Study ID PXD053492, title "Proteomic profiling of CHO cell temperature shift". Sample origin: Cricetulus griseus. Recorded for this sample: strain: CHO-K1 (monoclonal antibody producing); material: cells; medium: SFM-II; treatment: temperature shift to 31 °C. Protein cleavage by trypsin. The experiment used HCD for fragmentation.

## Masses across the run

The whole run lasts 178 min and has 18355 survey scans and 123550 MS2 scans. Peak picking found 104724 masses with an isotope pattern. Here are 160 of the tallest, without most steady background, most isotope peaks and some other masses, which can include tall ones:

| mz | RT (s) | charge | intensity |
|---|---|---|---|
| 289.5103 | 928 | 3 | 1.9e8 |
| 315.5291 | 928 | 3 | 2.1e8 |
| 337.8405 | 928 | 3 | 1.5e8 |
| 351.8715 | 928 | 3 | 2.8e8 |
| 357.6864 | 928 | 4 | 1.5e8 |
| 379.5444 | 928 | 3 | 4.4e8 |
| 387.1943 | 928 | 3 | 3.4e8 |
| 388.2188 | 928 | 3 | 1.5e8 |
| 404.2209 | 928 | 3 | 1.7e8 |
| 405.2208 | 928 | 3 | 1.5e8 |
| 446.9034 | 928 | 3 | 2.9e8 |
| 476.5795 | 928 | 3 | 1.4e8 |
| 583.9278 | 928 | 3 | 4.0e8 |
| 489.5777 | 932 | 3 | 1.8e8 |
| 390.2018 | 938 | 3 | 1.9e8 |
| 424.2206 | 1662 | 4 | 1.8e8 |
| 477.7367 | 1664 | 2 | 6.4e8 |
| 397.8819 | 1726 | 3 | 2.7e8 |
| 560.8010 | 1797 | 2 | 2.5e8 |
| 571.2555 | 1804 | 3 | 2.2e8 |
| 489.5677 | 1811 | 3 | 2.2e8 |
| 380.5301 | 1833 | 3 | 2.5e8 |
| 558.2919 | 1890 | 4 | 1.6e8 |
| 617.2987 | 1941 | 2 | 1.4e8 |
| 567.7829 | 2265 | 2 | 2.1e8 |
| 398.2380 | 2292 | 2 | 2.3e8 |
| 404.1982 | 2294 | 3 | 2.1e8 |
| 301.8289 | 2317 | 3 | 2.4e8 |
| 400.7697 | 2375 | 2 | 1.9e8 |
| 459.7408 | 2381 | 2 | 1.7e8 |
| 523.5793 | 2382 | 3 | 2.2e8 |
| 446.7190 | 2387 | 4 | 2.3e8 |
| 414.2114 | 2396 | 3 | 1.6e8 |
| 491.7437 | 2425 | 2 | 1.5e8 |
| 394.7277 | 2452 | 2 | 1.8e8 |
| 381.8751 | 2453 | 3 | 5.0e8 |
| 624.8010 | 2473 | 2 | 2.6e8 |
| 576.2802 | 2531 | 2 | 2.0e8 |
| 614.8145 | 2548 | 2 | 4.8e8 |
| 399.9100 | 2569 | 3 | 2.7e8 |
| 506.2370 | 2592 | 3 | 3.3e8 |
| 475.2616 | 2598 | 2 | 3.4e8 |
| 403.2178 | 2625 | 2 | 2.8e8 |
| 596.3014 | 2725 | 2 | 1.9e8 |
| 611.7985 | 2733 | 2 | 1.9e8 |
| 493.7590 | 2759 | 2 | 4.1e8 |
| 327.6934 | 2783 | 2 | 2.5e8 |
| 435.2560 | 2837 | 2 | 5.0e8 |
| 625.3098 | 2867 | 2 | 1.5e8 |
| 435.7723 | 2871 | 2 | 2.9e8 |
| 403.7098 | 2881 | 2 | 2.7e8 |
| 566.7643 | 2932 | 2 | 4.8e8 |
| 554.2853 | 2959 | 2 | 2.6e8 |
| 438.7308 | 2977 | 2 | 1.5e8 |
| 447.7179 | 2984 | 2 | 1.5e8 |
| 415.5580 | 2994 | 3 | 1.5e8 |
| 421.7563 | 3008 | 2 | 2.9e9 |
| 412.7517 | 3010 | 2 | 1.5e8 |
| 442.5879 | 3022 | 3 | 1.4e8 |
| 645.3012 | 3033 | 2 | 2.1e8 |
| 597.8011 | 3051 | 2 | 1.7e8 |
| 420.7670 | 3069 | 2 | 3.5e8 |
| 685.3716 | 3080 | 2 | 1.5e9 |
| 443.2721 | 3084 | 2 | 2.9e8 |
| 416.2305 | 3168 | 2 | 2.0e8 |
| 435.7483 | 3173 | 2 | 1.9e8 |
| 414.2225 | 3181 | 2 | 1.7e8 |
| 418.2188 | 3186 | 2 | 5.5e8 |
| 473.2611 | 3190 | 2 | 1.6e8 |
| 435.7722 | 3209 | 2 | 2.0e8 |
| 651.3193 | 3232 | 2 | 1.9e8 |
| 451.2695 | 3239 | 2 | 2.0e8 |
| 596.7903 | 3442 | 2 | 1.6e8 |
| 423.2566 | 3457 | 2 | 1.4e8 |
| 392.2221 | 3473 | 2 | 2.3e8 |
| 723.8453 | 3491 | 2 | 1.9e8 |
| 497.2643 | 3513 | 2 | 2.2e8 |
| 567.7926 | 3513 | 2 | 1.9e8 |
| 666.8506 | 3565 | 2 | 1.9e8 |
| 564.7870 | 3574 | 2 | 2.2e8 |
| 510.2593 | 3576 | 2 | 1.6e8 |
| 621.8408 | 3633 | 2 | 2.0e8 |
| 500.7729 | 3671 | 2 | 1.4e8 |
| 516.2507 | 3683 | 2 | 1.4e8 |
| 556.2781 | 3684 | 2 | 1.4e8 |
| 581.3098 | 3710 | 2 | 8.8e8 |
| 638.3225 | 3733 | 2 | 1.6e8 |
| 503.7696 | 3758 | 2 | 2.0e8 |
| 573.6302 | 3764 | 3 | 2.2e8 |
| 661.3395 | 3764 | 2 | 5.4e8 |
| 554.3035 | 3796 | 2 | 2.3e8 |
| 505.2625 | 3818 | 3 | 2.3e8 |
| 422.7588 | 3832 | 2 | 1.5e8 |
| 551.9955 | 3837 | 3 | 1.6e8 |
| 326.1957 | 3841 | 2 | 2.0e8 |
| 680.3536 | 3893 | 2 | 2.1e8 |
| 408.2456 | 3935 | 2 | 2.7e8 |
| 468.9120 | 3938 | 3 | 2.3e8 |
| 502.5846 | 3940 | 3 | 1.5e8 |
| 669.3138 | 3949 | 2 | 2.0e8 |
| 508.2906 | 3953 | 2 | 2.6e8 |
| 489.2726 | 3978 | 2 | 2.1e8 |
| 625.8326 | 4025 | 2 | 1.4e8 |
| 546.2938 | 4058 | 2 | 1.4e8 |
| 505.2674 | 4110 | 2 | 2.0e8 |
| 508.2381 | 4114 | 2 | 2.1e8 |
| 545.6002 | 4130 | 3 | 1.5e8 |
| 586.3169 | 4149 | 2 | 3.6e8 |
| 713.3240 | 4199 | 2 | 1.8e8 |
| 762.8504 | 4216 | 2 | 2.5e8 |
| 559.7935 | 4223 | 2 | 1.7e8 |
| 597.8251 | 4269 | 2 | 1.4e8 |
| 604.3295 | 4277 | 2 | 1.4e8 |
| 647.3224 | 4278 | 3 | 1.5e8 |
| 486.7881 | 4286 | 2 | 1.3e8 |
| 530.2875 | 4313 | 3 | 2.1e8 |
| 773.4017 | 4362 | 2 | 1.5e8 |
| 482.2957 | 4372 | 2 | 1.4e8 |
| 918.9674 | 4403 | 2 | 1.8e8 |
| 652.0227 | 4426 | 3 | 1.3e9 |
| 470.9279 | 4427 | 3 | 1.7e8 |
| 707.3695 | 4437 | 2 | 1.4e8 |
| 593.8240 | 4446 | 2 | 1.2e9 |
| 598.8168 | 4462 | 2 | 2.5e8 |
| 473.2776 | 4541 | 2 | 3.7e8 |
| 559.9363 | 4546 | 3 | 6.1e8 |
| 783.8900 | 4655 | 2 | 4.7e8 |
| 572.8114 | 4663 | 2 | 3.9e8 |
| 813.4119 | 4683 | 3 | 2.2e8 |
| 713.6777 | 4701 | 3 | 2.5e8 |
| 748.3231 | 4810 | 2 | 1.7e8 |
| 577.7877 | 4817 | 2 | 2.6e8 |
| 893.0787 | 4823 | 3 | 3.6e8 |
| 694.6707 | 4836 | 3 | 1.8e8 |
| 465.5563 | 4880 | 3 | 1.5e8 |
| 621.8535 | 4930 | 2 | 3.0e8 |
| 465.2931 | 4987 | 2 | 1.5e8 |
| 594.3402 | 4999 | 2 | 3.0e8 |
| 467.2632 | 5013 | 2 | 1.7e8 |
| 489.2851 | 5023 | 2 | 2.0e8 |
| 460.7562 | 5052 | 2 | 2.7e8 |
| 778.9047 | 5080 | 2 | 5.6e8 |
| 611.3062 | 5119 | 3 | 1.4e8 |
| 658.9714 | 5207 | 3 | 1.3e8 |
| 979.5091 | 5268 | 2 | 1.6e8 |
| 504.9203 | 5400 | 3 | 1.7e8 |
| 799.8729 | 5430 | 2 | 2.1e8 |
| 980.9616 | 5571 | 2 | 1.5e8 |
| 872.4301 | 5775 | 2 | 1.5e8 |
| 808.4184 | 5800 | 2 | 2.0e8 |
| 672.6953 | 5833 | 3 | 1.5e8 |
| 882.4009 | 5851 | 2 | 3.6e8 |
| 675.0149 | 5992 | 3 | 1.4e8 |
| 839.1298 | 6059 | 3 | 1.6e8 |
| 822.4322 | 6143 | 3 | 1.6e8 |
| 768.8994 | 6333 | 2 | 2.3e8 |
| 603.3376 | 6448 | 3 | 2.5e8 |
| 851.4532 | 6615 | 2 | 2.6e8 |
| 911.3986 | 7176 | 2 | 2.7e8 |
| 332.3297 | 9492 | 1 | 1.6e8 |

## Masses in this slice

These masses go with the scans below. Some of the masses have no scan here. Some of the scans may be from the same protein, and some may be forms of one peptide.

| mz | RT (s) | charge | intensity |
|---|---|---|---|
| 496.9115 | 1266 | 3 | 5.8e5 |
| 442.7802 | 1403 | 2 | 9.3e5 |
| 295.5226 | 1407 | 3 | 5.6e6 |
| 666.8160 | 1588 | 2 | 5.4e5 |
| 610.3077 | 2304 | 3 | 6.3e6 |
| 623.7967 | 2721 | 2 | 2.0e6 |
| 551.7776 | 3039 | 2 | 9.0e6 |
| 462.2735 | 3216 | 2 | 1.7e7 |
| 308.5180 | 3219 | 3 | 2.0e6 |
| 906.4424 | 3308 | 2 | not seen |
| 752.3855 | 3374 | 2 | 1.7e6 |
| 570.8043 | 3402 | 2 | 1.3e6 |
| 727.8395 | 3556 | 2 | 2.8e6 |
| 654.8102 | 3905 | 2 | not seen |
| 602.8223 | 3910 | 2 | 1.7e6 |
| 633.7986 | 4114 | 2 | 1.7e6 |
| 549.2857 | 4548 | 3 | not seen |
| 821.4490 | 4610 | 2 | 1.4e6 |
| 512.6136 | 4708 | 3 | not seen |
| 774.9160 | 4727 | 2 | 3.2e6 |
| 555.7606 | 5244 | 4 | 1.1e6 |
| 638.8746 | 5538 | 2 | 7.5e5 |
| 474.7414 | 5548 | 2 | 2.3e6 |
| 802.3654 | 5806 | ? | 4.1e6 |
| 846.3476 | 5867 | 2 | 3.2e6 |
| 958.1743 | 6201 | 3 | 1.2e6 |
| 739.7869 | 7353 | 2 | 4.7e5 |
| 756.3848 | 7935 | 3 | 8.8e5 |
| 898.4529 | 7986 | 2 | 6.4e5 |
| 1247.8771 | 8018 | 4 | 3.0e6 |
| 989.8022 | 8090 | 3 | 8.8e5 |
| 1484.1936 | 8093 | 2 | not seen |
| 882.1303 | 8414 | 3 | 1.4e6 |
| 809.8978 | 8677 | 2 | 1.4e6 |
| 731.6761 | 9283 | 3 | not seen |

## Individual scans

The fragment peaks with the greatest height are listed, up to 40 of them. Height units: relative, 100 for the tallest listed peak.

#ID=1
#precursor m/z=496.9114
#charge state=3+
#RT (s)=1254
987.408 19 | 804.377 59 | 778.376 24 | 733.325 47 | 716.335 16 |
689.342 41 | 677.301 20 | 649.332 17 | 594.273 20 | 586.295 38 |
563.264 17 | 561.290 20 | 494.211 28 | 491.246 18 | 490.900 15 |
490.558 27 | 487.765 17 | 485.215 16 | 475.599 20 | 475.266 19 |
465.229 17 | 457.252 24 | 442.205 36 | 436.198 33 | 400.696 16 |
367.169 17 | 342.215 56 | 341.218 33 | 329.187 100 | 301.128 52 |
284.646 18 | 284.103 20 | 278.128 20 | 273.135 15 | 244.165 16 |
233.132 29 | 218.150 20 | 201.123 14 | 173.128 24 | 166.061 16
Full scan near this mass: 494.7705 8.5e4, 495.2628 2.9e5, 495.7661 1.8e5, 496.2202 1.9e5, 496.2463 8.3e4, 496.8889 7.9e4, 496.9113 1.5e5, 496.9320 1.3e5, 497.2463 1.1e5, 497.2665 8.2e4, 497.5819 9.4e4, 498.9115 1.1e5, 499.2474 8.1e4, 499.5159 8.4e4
Sequence: RKGDEVDGADEVAK 0.90
Protein: Poly [ADP-ribose] polymerase 1 (PARP1, Q9R152)
Assignments: y2-17 at 201.123; y2 at 218.150; b5-18^2 at 284.646; b7^2 at 400.696; b4 at 457.252; precursor-17^3 at 491.246; y5 at 561.290; b5 at 586.295; y7 at 689.342; y8 at 804.377

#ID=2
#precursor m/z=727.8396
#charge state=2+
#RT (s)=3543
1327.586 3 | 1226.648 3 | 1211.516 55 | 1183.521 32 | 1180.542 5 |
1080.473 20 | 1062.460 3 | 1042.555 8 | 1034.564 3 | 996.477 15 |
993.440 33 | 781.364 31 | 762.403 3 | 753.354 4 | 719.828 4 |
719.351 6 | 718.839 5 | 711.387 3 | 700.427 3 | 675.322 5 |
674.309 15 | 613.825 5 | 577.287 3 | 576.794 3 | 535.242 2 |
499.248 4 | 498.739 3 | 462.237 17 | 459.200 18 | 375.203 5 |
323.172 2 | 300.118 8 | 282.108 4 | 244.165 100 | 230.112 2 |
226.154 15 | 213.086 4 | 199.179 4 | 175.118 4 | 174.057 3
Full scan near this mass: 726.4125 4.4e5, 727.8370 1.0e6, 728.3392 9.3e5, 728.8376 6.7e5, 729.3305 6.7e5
Sequence: [Acetyl]-MERPPQPDSMPK 0.99
Protein: Heme oxygenase (Hmox1, G3IAI6)
Assignments: b1 at 174.057; int. PD at 213.086; y2-18 at 226.154; y2 at 244.165; int. PDS-18 at 282.108; int. PDS at 300.118; int. PPQ at 323.172; y3 at 375.203; b3 at 459.200; y4 at 462.237; y9^2 at 498.739; y10^2 at 576.794; y6 at 674.309; precursor-18^2 at 718.839; b6 at 781.364; b8 at 993.440; y9 at 996.477; b9-18 at 1062.460; b9 at 1080.473; a10 at 1183.521; b10 at 1211.516

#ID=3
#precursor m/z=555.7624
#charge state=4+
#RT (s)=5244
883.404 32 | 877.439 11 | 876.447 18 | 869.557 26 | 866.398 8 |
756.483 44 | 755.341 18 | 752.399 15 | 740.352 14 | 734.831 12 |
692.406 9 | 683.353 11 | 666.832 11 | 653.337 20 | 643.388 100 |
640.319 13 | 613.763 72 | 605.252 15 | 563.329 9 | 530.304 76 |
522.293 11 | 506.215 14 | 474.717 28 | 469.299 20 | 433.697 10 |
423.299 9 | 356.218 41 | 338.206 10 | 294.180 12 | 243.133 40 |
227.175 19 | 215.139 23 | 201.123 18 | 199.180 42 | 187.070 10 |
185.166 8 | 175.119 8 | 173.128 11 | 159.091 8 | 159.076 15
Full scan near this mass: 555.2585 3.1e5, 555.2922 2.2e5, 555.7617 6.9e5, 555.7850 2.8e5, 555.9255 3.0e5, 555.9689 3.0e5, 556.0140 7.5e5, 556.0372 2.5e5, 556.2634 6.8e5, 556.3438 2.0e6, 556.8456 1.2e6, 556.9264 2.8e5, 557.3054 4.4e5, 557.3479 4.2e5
Sequence: NTHATTHNAYDLEVMDIFK 0.90
Protein: Poly [ADP-ribose] polymerase 1 (PARP1, Q9R152)
Assignments: y2 at 294.180; b9^2 at 474.717; y4 at 522.293; b11-17^2 at 605.252; b11^2 at 613.763; y5 at 653.337; b13^2 at 734.831; y6 at 752.399

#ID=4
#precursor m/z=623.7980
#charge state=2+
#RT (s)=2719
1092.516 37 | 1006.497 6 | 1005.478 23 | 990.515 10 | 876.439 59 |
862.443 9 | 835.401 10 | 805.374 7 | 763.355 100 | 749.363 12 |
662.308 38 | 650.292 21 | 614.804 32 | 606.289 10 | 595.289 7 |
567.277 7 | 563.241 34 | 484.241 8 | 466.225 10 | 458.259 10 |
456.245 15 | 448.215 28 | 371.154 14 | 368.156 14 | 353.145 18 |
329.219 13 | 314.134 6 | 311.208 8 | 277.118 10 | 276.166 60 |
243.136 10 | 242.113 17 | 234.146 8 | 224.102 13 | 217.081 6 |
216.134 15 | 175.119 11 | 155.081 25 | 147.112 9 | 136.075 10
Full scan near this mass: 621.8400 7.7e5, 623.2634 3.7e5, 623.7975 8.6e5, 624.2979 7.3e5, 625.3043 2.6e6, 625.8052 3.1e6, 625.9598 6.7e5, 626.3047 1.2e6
Sequence: GPSELTVDGDTR 0.99
Protein: MAU2 chromatid cohesion factor homolog (H671_1g1165, A0A061IQY6)
Assignments: b2 at 155.081; y1 at 175.119; int. SE at 217.081; b3-18 at 224.102; b3 at 242.113; y2 at 276.166; int. PSE at 314.134; b4-18 at 353.145; b4 at 371.154; y4 at 448.215; a5 at 456.245; b5-18 at 466.225; b5 at 484.241; y5 at 563.241; b6-18 at 567.277; y11^2 at 595.289; y6 at 662.308; y7 at 763.355; y8 at 876.439; y9 at 1005.478; y10 at 1092.516

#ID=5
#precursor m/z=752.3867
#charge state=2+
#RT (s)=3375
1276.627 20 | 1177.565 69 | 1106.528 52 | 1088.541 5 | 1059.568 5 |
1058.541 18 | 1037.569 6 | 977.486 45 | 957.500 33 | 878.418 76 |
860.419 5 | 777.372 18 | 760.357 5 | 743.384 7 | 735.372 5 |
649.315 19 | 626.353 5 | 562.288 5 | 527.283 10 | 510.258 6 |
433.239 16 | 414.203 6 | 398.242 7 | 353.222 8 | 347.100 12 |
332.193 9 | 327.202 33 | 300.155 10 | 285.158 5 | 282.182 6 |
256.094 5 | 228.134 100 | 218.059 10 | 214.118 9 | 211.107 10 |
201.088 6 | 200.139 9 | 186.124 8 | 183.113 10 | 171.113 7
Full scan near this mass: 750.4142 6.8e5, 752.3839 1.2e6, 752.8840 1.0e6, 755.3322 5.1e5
Sequence: LNVAEVTQSETGQK 0.99
Protein: Beta-parvin isoform X2 (Parvb, A0A9J7JBU9)
Assignments: int. VA at 171.113; int. NV-28 at 186.124; a2 at 200.139; int. AE at 201.088; b2-17 at 211.107; int. NV at 214.118; b2 at 228.134; int. VAE at 300.155; b3 at 327.202; y3 at 332.193; b4 at 398.242; y4 at 433.239; b5-17 at 510.258; b5 at 527.283; y5 at 562.288; b6 at 626.353; y6 at 649.315; precursor-18^2 at 743.384; y7 at 777.372; y8-18 at 860.419; y8 at 878.418; y9 at 977.486; y10 at 1106.528; y11 at 1177.565; y12 at 1276.627

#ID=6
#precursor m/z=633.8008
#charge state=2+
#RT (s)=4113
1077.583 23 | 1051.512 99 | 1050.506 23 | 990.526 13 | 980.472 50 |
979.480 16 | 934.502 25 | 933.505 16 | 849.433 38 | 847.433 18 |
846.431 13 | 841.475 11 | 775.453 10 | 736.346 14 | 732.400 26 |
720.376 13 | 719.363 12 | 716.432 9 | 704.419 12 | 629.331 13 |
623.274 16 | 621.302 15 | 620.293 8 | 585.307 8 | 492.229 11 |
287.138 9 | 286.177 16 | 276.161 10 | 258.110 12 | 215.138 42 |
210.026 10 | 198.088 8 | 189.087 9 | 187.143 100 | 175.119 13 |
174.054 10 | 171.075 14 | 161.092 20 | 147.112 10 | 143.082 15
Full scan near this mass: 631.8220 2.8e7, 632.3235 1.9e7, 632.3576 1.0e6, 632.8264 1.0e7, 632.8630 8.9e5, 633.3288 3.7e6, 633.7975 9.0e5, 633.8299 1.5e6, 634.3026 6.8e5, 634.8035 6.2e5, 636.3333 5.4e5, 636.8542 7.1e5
Sequence: GASAMLIMSEEK 0.99
Protein: Trifunctional enzyme subunit beta, mitochondrial (Hadhb, A0A8C2MCX5)
Assignments: y1 at 147.112; b3-18 at 198.088; y2 at 276.161; b4 at 287.138; y4 at 492.229; y5 at 623.274; y6 at 736.346; y7 at 849.433; y8 at 980.472; y9 at 1051.512

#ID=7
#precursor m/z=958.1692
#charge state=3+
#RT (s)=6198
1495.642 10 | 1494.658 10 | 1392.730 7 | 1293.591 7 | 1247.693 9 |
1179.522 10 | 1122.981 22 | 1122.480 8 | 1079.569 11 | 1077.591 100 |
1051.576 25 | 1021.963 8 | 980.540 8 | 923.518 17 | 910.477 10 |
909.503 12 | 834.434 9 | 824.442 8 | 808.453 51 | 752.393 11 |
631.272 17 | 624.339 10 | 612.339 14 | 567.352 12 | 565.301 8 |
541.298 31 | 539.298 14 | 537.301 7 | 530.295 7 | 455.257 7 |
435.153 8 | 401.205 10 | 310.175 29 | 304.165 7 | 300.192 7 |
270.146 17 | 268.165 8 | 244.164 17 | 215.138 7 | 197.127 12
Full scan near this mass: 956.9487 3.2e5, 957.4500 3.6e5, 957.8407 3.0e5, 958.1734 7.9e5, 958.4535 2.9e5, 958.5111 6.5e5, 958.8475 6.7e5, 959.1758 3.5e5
Sequence: unidentified
Seems to contain ions of: VLSPAVEQVQPVMTSDLPATPVAPAEPK/3 at m/z 957.84, with y2 at 244.164; b3 at 300.192; y5 at 541.298; b6 at 567.352; y6 at 612.339; y8 at 808.453; y9 at 909.503; b9 at 923.518; y10 at 980.540; b10 at 1051.576; y11 at 1077.591; b12 at 1247.693; y14 at 1392.730

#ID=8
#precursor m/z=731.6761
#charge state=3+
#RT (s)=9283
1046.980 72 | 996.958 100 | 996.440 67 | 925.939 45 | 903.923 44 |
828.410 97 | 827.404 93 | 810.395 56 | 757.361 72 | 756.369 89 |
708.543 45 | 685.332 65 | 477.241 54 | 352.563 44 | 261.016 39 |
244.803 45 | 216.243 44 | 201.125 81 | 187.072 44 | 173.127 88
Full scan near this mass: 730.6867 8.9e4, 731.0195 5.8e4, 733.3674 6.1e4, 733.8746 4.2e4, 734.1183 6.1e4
Sequence: unknown

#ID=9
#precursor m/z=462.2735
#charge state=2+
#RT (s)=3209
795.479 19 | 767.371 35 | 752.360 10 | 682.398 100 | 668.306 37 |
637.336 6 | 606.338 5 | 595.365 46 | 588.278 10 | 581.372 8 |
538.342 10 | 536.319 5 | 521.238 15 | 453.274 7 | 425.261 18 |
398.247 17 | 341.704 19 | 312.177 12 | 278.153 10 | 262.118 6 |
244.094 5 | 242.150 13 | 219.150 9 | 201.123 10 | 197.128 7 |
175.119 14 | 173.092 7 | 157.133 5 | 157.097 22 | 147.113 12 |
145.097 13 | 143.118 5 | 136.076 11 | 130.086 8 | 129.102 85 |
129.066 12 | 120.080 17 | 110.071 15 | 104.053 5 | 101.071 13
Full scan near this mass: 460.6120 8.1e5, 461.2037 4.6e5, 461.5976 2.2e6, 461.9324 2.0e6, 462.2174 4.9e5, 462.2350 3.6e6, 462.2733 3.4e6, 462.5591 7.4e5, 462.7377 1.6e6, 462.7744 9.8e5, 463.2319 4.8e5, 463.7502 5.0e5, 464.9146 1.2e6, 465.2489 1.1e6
Sequence: GALSGLLHR 0.99
Protein: Trifunctional enzyme subunit beta, mitochondrial (Hadhb, A0A8C2MCX5)
Assignments: a2 at 101.071; imm(H) at 110.071; b2 at 129.066; y1 at 175.119; int. LS at 201.123; b3 at 242.150; y2 at 312.177; y6^2 at 341.704; y7^2 at 398.247; y3 at 425.261; precursor-18^2 at 453.274; y4 at 538.342; y5 at 595.365; y6 at 682.398; y7 at 795.479

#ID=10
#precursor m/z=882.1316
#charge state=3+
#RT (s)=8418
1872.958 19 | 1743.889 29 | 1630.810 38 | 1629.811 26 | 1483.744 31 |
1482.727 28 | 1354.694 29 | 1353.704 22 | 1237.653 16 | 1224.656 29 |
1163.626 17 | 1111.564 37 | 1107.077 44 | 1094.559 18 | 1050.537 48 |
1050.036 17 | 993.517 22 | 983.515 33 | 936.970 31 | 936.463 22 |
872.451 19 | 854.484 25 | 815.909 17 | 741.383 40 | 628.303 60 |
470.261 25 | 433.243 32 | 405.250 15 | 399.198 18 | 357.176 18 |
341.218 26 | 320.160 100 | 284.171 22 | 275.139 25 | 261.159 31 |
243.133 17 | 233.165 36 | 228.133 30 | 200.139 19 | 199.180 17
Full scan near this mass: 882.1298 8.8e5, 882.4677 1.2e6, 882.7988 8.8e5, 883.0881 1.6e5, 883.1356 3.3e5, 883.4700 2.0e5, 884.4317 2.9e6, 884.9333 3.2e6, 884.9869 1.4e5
Sequence: TAFLLNIELFEELQELLTQDHK 0.99
Protein: Heme oxygenase (Hmox1, G3IAI6)
Assignments: int. LN-28 at 200.139; int. LN at 228.133; int. FL-28 at 233.165; int. IE at 243.133; int. FL at 261.159; y2 at 284.171; b3 at 320.160; int. LLN at 341.218; int. NIE at 357.176; y3 at 399.198; a4 at 405.250; b4 at 433.243; int. LNIE at 470.261; y5 at 628.303; y6 at 741.383; y15^2 at 936.463; y15^2 M+1 at 936.970; y8 at 983.515; y17^2 at 1050.036; y9-17 at 1094.559; y9 at 1111.564; y10 at 1224.656; y11 at 1353.704; y12 at 1482.727; y13 at 1629.811; y13 M+1 at 1630.810

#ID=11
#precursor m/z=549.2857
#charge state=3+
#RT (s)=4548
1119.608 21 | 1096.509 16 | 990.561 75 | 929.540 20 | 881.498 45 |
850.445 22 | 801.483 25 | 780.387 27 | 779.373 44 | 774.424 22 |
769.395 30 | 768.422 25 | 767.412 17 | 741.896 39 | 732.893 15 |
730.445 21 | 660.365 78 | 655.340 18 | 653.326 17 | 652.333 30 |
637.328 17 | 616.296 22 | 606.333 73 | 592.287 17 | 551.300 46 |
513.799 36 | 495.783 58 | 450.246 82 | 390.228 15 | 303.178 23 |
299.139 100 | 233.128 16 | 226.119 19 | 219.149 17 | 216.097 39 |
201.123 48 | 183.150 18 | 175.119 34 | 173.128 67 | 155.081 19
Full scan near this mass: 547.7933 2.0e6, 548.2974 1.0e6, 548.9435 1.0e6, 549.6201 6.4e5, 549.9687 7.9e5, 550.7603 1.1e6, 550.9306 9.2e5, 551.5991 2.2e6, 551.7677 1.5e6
Sequence: YYTVEPLKFDGSVK 0.90
Protein: Beta-hexosaminidase (A0A8C2MQK0)
Assignments: a2 at 299.139; y4 at 390.228; y9^2 at 495.783; y10-18^2 at 551.300; y6 at 652.333; y12^2 at 660.365; y13-18^2 at 732.893; y13^2 at 741.896; y9 at 990.561; y10 at 1119.608

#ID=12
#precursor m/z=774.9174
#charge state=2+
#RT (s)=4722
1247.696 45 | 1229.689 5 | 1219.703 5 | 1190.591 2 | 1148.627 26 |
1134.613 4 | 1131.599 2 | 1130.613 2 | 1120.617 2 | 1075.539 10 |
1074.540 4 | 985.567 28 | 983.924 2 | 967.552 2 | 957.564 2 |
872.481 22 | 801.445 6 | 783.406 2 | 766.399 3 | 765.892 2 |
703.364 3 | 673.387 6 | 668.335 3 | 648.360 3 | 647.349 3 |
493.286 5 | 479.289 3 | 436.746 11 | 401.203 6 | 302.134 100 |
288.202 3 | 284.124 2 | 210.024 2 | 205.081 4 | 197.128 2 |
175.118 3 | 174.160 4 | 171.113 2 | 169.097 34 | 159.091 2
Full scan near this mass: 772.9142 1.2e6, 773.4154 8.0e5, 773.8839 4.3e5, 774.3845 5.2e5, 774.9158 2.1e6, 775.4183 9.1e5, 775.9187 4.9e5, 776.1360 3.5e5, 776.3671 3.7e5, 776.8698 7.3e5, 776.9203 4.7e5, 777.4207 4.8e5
Sequence: KGSITSVQAIYVPAD 0.99
Protein: ATP synthase subunit beta (I79_013474, G3HRN0)
Assignments: b2-17 at 169.097; int. VP at 197.128; y2 at 205.081; y3-18 at 284.124; y3 at 302.134; y4 at 401.203; b9^2 at 436.746; b10^2 at 493.286; b7 at 673.387; precursor-17^2 at 766.399; b8 at 801.445; b9 at 872.481; a10 at 957.564; b10-18 at 967.552; b10 at 985.567; b11-18 at 1130.613; b11-17 at 1131.599; b11 at 1148.627; a12 at 1219.703; b12-18 at 1229.689; b12 at 1247.696

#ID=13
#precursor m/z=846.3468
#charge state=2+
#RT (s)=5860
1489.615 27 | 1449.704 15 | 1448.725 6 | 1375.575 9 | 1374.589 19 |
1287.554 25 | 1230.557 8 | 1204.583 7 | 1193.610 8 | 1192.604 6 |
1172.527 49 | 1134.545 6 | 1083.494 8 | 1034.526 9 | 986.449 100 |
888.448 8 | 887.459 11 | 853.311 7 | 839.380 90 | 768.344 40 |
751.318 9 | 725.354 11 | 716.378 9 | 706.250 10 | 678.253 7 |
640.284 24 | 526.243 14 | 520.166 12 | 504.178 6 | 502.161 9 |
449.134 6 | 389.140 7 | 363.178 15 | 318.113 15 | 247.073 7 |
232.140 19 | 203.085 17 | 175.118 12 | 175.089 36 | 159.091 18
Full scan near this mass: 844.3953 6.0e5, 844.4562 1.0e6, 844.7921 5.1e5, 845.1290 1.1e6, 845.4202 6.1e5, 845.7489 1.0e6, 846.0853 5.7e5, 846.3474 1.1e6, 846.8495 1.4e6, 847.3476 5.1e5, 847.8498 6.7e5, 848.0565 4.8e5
Sequence: AMDSDWFAQNYMGR 0.99
Protein: Trifunctional enzyme subunit beta, mitochondrial (Hadhb, A0A8C2MCX5)
Assignments: imm(W) at 159.091; a2 at 175.089; y1 at 175.118; b2 at 203.085; y2 at 232.140; int. MD at 247.073; b3 at 318.113; y3 at 363.178; int. MDSD at 449.134; b5-18 at 502.161; b5 at 520.166; y4 at 526.243; y5 at 640.284; a6 at 678.253; b6 at 706.250; y6-17 at 751.318; y6 at 768.344; y7 at 839.380; b7 at 853.311; y8 at 986.449; y9 at 1172.527; y10 at 1287.554; y11 at 1374.589; y12 at 1489.615

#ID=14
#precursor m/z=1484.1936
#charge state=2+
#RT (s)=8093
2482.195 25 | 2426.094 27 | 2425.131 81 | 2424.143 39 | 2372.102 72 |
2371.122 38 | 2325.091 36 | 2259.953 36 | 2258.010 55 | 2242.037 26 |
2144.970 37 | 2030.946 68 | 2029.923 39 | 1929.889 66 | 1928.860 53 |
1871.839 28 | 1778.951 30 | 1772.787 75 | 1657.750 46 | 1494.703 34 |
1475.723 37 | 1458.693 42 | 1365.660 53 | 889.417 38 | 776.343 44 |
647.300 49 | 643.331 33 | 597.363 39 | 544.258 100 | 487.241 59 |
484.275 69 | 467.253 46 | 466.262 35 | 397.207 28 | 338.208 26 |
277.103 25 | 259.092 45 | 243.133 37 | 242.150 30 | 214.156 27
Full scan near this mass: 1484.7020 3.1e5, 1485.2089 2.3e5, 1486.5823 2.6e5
Sequence: GFQQILAGDYDHLPEQAFYMVGPIEE 0.60; alternatively something else 0.40
Protein: ATP synthase subunit beta (I79_013474, G3HRN0), if the peptide is right
Assignments: int. LAG at 242.150; y2-18 at 259.092; y2 at 277.103; int. GPIE at 397.207; y4 at 487.241; y5 at 544.258; y6 at 643.331; b13 at 1458.693; b18 at 2030.946; b20 at 2325.091; b21 at 2424.143; b21 M+1 at 2425.131

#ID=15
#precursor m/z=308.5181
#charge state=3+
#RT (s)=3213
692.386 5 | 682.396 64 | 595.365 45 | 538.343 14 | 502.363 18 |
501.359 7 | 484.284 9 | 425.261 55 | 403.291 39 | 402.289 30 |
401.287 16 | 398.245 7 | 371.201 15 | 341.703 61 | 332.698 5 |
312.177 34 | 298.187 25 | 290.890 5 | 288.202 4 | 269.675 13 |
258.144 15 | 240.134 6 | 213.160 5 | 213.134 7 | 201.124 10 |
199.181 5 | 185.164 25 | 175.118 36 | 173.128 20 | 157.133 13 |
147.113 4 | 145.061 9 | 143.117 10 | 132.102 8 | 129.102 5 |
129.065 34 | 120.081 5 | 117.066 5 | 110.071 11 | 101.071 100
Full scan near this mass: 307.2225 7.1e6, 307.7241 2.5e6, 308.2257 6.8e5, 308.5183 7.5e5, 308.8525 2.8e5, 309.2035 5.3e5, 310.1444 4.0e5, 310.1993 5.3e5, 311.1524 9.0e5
The same neutral mass as scan 9, at another charge and at about the same time. The peaks in common include that scan's y1, y2, y3, y4, y5, y6, y6^2 and y7^2.
Sequence: GALSGLLHR 0.99
Protein: Trifunctional enzyme subunit beta, mitochondrial (Hadhb, A0A8C2MCX5)
Assignments: a2 at 101.071; imm(H) at 110.071; int. SG-28 at 117.066; b2 at 129.065; int. SG at 145.061; int. LS-28 at 173.128; y1 at 175.118; int. LS at 201.124; y3^2 at 213.134; int. LSG-18 at 240.134; int. LSG at 258.144; y4^2 at 269.675; y5^2 at 298.187; y2 at 312.177; y6-18^2 at 332.698; y6^2 at 341.703; y7^2 at 398.245; y3 at 425.261; y4 at 538.343; y5 at 595.365; y6 at 682.396

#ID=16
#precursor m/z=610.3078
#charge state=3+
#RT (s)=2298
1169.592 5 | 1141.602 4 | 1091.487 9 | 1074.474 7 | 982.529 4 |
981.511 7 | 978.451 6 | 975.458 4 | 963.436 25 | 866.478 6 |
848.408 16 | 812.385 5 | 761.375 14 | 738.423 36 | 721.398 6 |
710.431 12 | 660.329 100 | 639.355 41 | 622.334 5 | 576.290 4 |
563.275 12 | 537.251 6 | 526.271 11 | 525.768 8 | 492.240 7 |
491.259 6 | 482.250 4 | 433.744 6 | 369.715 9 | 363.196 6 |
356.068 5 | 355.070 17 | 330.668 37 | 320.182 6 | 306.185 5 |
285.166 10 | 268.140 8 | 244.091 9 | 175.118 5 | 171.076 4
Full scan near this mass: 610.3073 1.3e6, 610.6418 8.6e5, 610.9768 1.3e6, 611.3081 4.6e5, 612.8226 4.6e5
Sequence: QRPGSLVQDSTPAETSR 0.99
Protein: Heme oxygenase (Hmox1, G3IAI6)
Assignments: y1 at 175.118; int. QD at 244.091; b2-17 at 268.140; b2 at 285.166; b6^2 at 320.182; y6^2 at 330.668; y3 at 363.196; b7^2 at 369.715; b8^2 at 433.744; b9-18^2 at 482.250; b9^2 at 491.259; y4 at 492.240; b10-18^2 at 525.768; b5 at 526.271; y10-18^2 at 537.251; y5 at 563.275; b11-18^2 at 576.290; b6-17 at 622.334; b6 at 639.355; y6 at 660.329; a7 at 710.431; b7-17 at 721.398; b7 at 738.423; y7 at 761.375; y8 at 848.408; b8 at 866.478; y9 at 963.436; b9 at 981.511; y10-17 at 1074.474; y10 at 1091.487; b11 at 1169.592

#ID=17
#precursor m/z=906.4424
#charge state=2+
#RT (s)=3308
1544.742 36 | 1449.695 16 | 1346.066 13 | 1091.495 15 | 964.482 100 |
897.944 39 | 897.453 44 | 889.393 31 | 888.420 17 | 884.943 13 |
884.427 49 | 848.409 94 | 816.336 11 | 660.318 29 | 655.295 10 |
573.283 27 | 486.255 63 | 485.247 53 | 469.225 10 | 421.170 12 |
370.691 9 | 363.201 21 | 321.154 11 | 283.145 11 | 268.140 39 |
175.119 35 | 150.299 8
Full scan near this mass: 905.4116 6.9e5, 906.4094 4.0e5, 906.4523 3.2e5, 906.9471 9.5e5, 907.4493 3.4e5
Compared with scan 16, this peptide measures about 17.03 Da lighter. The peaks in common include scan 16's y1, y3, y8 and y10. Shifted by that mass: scan 16's b2 to 268.140, b9 to 964.482.
Sequence: [Gln->pyro-Glu]-QRPGSLVQDSTPAETSR 0.90
Protein: Heme oxygenase (Hmox1, G3IAI6)
Assignments: y1 at 175.119; b2 at 268.140; y3 at 363.201; y8 at 848.409; b9 at 964.482; y10 at 1091.495; b14 at 1449.695; y15 at 1544.742

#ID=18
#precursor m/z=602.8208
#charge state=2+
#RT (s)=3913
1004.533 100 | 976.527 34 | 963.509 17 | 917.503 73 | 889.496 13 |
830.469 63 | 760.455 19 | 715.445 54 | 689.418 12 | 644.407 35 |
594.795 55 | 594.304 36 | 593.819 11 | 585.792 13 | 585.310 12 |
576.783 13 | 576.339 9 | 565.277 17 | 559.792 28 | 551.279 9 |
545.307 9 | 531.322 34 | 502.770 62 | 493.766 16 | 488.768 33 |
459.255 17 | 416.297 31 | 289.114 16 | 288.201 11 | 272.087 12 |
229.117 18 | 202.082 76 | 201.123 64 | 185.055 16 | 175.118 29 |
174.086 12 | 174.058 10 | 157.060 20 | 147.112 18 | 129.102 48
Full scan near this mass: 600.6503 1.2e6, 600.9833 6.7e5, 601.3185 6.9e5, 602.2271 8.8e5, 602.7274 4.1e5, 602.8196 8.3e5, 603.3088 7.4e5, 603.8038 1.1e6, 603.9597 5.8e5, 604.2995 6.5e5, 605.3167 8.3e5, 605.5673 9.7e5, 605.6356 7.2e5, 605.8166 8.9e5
Sequence: DLSEALKEATK 0.99
Protein: Heme oxygenase (Hmox1, G3IAI6)
Assignments: y1-18 at 129.102; y1 at 147.112; a2 at 201.123; b2 at 229.117; y9^2 at 488.768; y10^2 at 545.307; y5 at 576.339; precursor-18^2 at 593.819; precursor-17^2 at 594.304; y6 at 689.418; y7 at 760.455; y8 at 889.496; y9 at 976.527

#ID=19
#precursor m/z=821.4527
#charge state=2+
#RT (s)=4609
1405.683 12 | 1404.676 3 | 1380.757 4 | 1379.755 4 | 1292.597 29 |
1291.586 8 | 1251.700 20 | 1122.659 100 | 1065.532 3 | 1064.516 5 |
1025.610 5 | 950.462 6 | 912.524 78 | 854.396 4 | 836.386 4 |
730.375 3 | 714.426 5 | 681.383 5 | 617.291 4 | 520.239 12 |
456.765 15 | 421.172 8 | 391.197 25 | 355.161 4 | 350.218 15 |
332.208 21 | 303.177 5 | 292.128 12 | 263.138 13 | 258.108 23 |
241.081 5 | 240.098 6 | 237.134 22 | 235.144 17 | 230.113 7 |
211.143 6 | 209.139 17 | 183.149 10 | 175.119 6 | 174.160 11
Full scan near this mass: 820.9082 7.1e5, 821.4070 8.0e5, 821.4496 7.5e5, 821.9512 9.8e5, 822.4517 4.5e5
Sequence: none found

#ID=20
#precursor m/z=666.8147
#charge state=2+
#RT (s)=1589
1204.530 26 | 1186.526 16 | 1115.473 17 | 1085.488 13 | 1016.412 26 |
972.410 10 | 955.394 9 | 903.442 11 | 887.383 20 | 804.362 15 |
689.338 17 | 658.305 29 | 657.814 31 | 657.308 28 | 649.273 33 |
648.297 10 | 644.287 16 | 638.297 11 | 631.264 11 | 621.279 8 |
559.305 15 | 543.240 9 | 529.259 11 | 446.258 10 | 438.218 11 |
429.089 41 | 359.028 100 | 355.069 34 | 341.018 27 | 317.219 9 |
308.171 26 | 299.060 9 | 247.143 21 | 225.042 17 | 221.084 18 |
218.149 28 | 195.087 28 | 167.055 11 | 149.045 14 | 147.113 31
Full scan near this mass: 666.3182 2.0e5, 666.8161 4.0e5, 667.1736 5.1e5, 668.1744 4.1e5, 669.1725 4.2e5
Compared with scan 1, the neutral mass is about 156.10 Da lighter. Recurring here: scan 1's y2, y7 and y8.
Sequence: KGDEVDGADEVAK 0.99
Protein: Poly [ADP-ribose] polymerase 1 (PARP1, Q9R152)
Assignments: y1 at 147.113; y2 at 218.149; y3 at 317.219; y4 at 446.258; b5 at 529.259; b6 at 644.287; precursor-18^2 at 657.814; precursor-17^2 at 658.305; y7 at 689.338; y8 at 804.362; b9 at 887.383; y9 at 903.442; b10 at 1016.412; b11 at 1115.473; b12 at 1186.526; y12 at 1204.530

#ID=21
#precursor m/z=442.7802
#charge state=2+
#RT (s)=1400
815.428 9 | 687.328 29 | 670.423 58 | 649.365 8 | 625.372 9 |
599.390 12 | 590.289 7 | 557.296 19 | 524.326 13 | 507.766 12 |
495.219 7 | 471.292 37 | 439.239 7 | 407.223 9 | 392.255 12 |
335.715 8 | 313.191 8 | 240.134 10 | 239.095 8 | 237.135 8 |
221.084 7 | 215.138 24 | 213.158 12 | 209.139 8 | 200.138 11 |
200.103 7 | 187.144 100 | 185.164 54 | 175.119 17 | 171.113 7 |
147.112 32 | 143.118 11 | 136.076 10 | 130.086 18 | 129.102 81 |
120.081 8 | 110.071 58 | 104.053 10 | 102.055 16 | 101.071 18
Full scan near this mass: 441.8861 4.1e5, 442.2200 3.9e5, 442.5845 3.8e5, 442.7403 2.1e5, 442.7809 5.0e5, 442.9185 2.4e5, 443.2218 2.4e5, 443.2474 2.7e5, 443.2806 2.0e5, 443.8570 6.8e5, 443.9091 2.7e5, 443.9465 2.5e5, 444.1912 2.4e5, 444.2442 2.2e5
Sequence: TLAKPNIK 0.99
Protein: Trifunctional enzyme subunit beta, mitochondrial (Hadhb, A0A8C2MCX5)
Assignments: y1-18 at 129.102; y1-17 at 130.086; y1 at 147.112; a2 at 187.144; b2 at 215.138; y6^2 at 335.715; y7^2 at 392.255; y4 at 471.292; y5 at 599.390; b6 at 625.372; y6 at 670.423

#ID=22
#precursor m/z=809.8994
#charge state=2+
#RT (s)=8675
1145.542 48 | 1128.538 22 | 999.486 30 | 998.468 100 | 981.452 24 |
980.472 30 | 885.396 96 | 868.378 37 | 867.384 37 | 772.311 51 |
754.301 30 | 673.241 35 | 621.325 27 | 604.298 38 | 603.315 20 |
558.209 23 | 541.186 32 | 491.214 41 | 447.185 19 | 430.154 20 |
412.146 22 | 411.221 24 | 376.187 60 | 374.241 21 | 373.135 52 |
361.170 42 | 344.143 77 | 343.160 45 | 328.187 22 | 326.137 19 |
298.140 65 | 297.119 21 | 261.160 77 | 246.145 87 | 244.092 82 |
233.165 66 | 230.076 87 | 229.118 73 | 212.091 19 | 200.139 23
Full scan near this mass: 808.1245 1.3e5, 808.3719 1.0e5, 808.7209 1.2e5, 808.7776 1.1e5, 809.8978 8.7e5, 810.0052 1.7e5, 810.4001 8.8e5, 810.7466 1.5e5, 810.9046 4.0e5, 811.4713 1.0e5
Sequence: DQEGQDVLLFIDNI 0.99
Protein: ATP synthase subunit beta (I79_013474, G3HRN0)
Assignments: y2-17 at 229.118; int. DN at 230.076; int. LF-28 at 233.165; b2 at 244.092; y2 at 246.145; int. LF at 261.160; int. DVL at 328.187; y3-18 at 343.160; y3-17 at 344.143; y3 at 361.170; b3 at 373.135; int. LLF at 374.241; int. FID at 376.187; b4-18 at 412.146; b4 at 430.154; b5-17 at 541.186; b5 at 558.209; y5-18 at 603.315; y5-17 at 604.298; y5 at 621.325; b6 at 673.241; b7-18 at 754.301; b7 at 772.311; b8-18 at 867.384; b8-17 at 868.378; b8 at 885.396; b9-18 at 980.472; b9-17 at 981.452; b9 at 998.468; b10-17 at 1128.538; b10 at 1145.542

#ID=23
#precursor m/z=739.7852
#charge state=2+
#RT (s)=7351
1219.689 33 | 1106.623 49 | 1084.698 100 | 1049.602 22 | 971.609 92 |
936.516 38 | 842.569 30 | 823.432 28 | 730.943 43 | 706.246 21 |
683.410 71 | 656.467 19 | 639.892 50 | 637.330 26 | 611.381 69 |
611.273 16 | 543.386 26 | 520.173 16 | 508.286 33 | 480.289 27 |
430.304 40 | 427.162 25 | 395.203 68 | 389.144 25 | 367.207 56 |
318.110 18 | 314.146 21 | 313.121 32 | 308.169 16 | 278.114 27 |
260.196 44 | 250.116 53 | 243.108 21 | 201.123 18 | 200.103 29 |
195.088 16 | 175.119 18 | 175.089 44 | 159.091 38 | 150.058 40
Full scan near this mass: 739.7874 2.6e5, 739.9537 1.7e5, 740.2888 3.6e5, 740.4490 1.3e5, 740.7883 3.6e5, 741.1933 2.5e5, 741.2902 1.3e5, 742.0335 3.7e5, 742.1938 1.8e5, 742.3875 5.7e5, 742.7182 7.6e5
Relative to scan 13, this peptide measures about 213.12 Da lighter. The peaks in common include that scan's b3, b5 and b6. Shifted by that mass: that scan's y3 to 150.058 (y1 here), y4 to 313.121 (y2 here), y5 to 427.162 (y3 here).
Sequence: AMDSDWFAQNYM 0.90
Protein: Trifunctional enzyme subunit beta, mitochondrial (Hadhb, A0A8C2MCX5)
Assignments: y1 at 150.058; imm(W) at 159.091; a2 at 175.089; y2 at 313.121; b3 at 318.110; y3 at 427.162; b5 at 520.173; b6 at 706.246

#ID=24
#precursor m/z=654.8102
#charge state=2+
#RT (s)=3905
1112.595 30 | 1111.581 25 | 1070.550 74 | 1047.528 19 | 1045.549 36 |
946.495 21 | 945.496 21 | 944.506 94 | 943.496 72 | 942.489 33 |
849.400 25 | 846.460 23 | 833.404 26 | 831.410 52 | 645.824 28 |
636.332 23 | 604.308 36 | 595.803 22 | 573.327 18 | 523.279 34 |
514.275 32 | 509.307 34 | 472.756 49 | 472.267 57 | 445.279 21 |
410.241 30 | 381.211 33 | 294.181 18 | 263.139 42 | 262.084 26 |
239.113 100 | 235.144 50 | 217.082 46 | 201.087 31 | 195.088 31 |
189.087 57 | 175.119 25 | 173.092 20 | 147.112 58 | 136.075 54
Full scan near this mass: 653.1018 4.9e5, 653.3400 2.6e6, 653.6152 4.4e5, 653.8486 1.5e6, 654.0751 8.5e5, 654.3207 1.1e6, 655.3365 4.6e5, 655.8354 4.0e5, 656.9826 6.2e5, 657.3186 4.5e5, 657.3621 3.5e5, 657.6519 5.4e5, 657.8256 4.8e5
Sequence: M[Oxidation]NTLEMTPEVK 0.90
Protein: Heme oxygenase (Hmox1, G3IAI6)
Assignments: y1 at 147.112; b2 at 262.084; y4 at 472.267; y5 at 573.327; y7 at 833.404; y8 at 946.495; y9 at 1047.528

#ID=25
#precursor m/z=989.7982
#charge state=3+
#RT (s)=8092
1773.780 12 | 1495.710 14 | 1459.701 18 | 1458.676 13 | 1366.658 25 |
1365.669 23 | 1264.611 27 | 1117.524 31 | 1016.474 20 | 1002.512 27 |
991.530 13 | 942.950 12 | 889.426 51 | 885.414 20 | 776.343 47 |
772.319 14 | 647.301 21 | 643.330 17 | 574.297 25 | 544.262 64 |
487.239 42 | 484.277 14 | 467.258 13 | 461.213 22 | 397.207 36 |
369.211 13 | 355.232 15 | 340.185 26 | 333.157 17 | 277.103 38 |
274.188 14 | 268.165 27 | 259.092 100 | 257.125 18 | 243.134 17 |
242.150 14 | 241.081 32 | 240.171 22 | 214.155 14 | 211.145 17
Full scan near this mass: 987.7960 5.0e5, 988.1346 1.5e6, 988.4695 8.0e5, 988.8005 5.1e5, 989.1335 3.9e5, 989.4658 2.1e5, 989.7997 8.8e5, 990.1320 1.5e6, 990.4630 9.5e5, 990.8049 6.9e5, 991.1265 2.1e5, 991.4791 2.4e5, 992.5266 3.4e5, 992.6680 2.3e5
Sequence: GFQQILAGDYDHLPEQAFYMVGPIEE 0.90
Protein: ATP synthase subunit beta (I79_013474, G3HRN0)
Assignments: int. LAG at 242.150; y2-18 at 259.092; int. GPI at 268.165; y2 at 277.103; b3 at 333.157; int. LPE at 340.185; int. QIL at 355.232; int. GPIE at 397.207; b4 at 461.213; y4 at 487.239; y5 at 544.262; b5 at 574.297; y6 at 643.330

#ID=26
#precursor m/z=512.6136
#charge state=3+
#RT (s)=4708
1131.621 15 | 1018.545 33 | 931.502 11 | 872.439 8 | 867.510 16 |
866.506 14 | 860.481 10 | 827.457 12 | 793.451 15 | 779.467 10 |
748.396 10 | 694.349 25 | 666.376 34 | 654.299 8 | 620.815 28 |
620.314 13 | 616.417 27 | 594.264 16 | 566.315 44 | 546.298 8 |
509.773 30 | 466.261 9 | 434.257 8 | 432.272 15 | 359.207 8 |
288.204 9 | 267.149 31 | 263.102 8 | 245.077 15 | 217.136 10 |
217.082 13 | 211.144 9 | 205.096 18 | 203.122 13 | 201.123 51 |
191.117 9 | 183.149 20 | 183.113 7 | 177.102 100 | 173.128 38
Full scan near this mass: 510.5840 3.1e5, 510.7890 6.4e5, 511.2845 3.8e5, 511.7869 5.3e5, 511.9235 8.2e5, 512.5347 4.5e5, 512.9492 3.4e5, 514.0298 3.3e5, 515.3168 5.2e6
Sequence: GFSLLSAEDKEVLK 0.90
Protein: Poly [ADP-ribose] polymerase 1 (PARP1, Q9R152)
Assignments: a2 at 177.102; b2 at 205.096; y8^2 at 466.261; y9^2 at 509.773; y10^2 at 566.315; y12^2 at 666.376; y7 at 860.481; y8 at 931.502; y9 at 1018.545; y10 at 1131.621

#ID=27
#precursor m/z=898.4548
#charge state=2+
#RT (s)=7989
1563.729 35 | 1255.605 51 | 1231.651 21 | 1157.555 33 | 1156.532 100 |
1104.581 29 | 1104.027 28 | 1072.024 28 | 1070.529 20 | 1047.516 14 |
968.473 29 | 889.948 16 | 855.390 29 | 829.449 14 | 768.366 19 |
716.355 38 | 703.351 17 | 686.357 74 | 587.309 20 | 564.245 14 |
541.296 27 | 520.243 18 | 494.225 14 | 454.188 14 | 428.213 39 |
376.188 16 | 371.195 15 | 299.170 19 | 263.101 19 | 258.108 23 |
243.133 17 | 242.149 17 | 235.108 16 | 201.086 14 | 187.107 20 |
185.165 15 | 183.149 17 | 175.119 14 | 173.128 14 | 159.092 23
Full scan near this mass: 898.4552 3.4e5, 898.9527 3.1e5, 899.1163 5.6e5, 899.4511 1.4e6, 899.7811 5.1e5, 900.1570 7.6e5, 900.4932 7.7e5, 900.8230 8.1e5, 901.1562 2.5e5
Sequence: AVQELVGMIFDVESMK 0.90
Protein: Poly [ADP-ribose] polymerase 1 (PARP1, Q9R152)
Assignments: b3 at 299.170; int. QEL at 371.195; int. IFD at 376.188; b4 at 428.213; y4 at 494.225; b5 at 541.296; y7 at 855.390; y8 at 968.473; y10 at 1156.532; y11 at 1255.605

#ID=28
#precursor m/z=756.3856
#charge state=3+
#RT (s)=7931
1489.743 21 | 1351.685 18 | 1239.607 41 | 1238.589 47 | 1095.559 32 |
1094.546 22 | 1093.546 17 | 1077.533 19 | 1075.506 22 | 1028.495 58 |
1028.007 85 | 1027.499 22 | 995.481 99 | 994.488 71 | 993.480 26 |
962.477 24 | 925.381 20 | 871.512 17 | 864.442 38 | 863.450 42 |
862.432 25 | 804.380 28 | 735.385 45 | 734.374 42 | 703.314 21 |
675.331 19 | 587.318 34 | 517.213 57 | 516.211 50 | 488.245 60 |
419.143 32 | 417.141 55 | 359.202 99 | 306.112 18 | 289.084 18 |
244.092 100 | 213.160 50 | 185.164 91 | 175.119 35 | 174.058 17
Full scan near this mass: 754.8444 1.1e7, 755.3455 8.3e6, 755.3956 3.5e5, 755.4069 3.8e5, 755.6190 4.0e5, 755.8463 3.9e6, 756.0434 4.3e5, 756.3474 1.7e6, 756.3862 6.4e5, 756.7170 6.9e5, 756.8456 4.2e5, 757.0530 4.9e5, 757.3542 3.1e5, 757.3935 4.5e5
Sequence: LVMASLYHIYSALEEEIER as its M+1 isotope 0.90
Protein: Heme oxygenase (Hmox1, G3IAI6)
Assignments: y1 at 175.119; a2 at 185.164; b2 at 213.160; y5 at 675.331; y6 at 804.380; y17^2 at 1027.499; y17^2 M+1 at 1028.007; y10 at 1238.589; y11 at 1351.685

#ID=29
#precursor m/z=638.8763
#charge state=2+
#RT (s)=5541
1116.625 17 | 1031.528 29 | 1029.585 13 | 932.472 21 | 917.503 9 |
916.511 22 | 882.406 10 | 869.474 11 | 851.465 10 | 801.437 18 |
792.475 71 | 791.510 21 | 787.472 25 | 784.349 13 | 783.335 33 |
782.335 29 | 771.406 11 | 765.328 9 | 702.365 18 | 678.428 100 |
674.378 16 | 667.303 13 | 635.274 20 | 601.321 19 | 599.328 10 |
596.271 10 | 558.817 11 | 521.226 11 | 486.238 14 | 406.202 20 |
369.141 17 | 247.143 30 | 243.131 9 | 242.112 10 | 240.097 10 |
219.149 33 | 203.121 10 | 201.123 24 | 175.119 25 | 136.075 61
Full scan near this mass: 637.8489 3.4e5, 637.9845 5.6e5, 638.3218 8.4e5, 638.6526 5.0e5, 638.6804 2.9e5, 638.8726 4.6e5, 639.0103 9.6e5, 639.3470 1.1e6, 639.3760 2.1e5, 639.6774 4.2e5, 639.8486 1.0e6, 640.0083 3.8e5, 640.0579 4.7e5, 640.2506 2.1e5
Sequence: MPGSIIPPPLVR 0.90
Protein: MAU2 chromatid cohesion factor homolog (H671_1g1165, A0A061IQY6)
Assignments: y1 at 175.119; b5 at 486.238; y6 at 678.428; y7 at 791.510
Likely also present: QQEVEAISLELEELKR/3 at m/z 638.67, with y5 at 674.378; y6 at 787.472; y7 at 916.511; y9 at 1116.625

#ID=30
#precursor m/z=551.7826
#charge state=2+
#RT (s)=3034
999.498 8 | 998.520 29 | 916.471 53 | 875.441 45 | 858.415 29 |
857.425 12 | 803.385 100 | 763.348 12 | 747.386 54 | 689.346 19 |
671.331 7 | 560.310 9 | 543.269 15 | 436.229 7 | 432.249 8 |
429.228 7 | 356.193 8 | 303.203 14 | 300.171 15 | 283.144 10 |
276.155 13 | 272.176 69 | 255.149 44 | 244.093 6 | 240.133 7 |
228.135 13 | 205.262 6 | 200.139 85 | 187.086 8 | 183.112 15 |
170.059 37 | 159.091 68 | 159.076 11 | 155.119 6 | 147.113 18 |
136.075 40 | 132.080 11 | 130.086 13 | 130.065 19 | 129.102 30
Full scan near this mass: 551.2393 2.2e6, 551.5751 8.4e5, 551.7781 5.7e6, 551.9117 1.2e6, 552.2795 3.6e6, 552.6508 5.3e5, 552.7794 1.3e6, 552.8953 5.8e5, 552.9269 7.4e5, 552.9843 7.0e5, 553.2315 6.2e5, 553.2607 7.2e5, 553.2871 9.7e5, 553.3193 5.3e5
Sequence: no peptide assigned

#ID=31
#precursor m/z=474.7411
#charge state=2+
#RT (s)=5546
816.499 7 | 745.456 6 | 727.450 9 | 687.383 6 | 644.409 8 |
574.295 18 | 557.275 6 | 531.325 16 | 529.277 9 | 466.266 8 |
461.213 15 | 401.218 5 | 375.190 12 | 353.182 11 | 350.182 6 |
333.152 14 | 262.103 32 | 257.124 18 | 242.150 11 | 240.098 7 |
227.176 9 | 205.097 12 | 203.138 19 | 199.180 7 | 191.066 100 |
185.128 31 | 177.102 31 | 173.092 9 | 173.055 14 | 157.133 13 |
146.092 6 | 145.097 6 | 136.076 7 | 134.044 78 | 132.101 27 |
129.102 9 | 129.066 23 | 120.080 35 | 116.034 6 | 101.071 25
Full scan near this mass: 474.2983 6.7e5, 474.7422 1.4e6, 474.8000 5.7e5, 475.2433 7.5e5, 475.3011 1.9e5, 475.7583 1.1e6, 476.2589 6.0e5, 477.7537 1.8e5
Against scan 25, this peptide measures about 2018.91 Da lighter. Shared peaks include that scan's b3, b4 and b5.
Sequence: GFQQILAGD 0.99
Protein: ATP synthase subunit beta (I79_013474, G3HRN0)
Assignments: imm(Q) at 101.071; y1-18 at 116.034; imm(F) at 120.080; int. AG at 129.066; y1 at 134.044; int. LA-28 at 157.133; y2-18 at 173.055; a2 at 177.102; int. LA at 185.128; y2 at 191.066; int. IL-28 at 199.180; b2 at 205.097; int. IL at 227.176; int. QI at 242.150; int. QQ at 257.124; y3 at 262.103; b3 at 333.152; y4 at 375.190; b4 at 461.213; b5-17 at 557.275; b5 at 574.295; b6 at 687.383

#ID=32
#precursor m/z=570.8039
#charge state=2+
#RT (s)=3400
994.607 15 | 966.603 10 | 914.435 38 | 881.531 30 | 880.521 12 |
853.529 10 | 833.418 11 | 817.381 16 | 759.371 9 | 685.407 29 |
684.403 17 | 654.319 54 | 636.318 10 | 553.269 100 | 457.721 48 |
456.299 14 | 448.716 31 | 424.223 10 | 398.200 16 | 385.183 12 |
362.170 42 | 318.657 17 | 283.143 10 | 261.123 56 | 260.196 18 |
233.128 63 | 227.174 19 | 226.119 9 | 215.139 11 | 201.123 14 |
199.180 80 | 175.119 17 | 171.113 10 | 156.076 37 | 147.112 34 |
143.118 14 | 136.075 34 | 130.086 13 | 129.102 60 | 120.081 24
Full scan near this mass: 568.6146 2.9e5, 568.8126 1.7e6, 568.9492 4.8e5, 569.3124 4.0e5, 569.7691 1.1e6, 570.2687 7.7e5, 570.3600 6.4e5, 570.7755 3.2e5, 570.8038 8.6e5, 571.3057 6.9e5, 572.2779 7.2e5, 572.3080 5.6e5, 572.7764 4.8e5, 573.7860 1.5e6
Sequence: IIPYTPATQH 0.99
Protein: Heme oxygenase (Hmox1, G3IAI6)
Assignments: imm(Y) at 136.075; y1 at 156.076; a2 at 199.180; b2 at 227.174; int. PY-28 at 233.128; int. PY at 261.123; y6-18^2 at 318.657; int. PYT at 362.170; y3 at 385.183; int. PATQ at 398.200; y8-18^2 at 448.716; y8^2 at 457.721; y5 at 553.269; y6 at 654.319; y7 at 817.381; y8 at 914.435

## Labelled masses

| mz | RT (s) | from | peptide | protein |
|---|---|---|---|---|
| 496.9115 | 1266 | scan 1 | RKGDEVDGADEVAK | PARP1 |
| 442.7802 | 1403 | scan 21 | TLAKPNIK | Hadhb |
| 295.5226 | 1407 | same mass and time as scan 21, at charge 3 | TLAKPNIK | Hadhb |
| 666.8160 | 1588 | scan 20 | KGDEVDGADEVAK | PARP1 |
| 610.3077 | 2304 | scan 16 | QRPGSLVQDSTPAETSR | Hmox1 |
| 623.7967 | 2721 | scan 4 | GPSELTVDGDTR | MAU2 chromatid cohesion factor homolog (A0A061IQY6) |
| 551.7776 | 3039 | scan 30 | unlabelled | - |
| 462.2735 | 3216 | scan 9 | GALSGLLHR | Hadhb |
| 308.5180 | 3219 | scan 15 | GALSGLLHR | Hadhb |
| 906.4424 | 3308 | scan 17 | [Gln->pyro-Glu]-QRPGSLVQDSTPAETSR | Hmox1 |
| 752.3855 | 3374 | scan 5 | LNVAEVTQSETGQK | Parvb |
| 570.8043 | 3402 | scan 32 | IIPYTPATQH | Hmox1 |
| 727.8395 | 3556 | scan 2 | [Acetyl]-MERPPQPDSMPK | Hmox1 |
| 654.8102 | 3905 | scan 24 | M[Oxidation]NTLEMTPEVK | Hmox1 |
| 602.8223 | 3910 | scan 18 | DLSEALKEATK | Hmox1 |
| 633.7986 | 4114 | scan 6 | GASAMLIMSEEK | Hadhb |
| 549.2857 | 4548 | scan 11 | YYTVEPLKFDGSVK | Beta-hexosaminidase (A0A8C2MQK0) |
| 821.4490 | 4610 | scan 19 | unlabelled | - |
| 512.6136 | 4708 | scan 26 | GFSLLSAEDKEVLK | PARP1 |
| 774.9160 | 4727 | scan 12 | KGSITSVQAIYVPAD | ATP synthase subunit beta (G3HRN0) |
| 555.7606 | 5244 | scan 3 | NTHATTHNAYDLEVMDIFK | PARP1 |
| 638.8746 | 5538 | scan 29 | MPGSIIPPPLVR | MAU2 chromatid cohesion factor homolog (A0A061IQY6) |
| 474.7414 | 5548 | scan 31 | GFQQILAGD | ATP synthase subunit beta (G3HRN0) |
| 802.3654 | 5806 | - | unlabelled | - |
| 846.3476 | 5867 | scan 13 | AMDSDWFAQNYMGR | Hadhb |
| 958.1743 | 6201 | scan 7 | unlabelled | - |
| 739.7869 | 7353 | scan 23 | AMDSDWFAQNYM | Hadhb |
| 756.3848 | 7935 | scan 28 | LVMASLYHIYSALEEEIER as its M+1 isotope | Hmox1 |
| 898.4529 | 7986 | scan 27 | AVQELVGMIFDVESMK | PARP1 |
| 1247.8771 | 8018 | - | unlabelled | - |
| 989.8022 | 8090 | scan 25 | GFQQILAGDYDHLPEQAFYMVGPIEE | ATP synthase subunit beta (G3HRN0) |
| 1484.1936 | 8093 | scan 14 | GFQQILAGDYDHLPEQAFYMVGPIEE (uncertain) | ATP synthase subunit beta (G3HRN0), if the peptide is right |
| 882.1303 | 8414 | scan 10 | TAFLLNIELFEELQELLTQDHK | Hmox1 |
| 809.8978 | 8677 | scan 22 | DQEGQDVLLFIDNI | ATP synthase subunit beta (G3HRN0) |
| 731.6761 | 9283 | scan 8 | unlabelled | - |

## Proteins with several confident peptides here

- Scans 1, 3, 20, 26 and 27: 5 peptides of Poly [ADP-ribose] polymerase 1 (PARP1, Q9R152). These scans cover residues 183-196, 208-221, 667-682 and 819-837 of its 1013 residues.
- Scans 2, 10, 16, 17, 18, 24, 28 and 32: 7 peptides of Heme oxygenase (Hmox1, G3IAI6). These scans cover residues 1-23, 50-68, 105-114, 187-197, 206-227 and 239-255 of its 290 residues.
- Scans 4 and 29: 2 peptides of MAU2 chromatid cohesion factor homolog (H671_1g1165, A0A061IQY6). These scans cover residues 490-501 and 666-677 of its 1085 residues.
- Scans 6, 9, 13, 15, 21 and 23: 5 peptides of Trifunctional enzyme subunit beta, mitochondrial (Hadhb, A0A8C2MCX5). These scans cover residues 46-53, 83-91, 315-326 and 393-406 of its 475 residues.
- Scans 12, 22, 25 and 31: 4 peptides of ATP synthase subunit beta (I79_013474, G3HRN0). These scans cover residues 300-313, 356-370 and 495-520 of its 534 residues. Scan 14 may belong here too.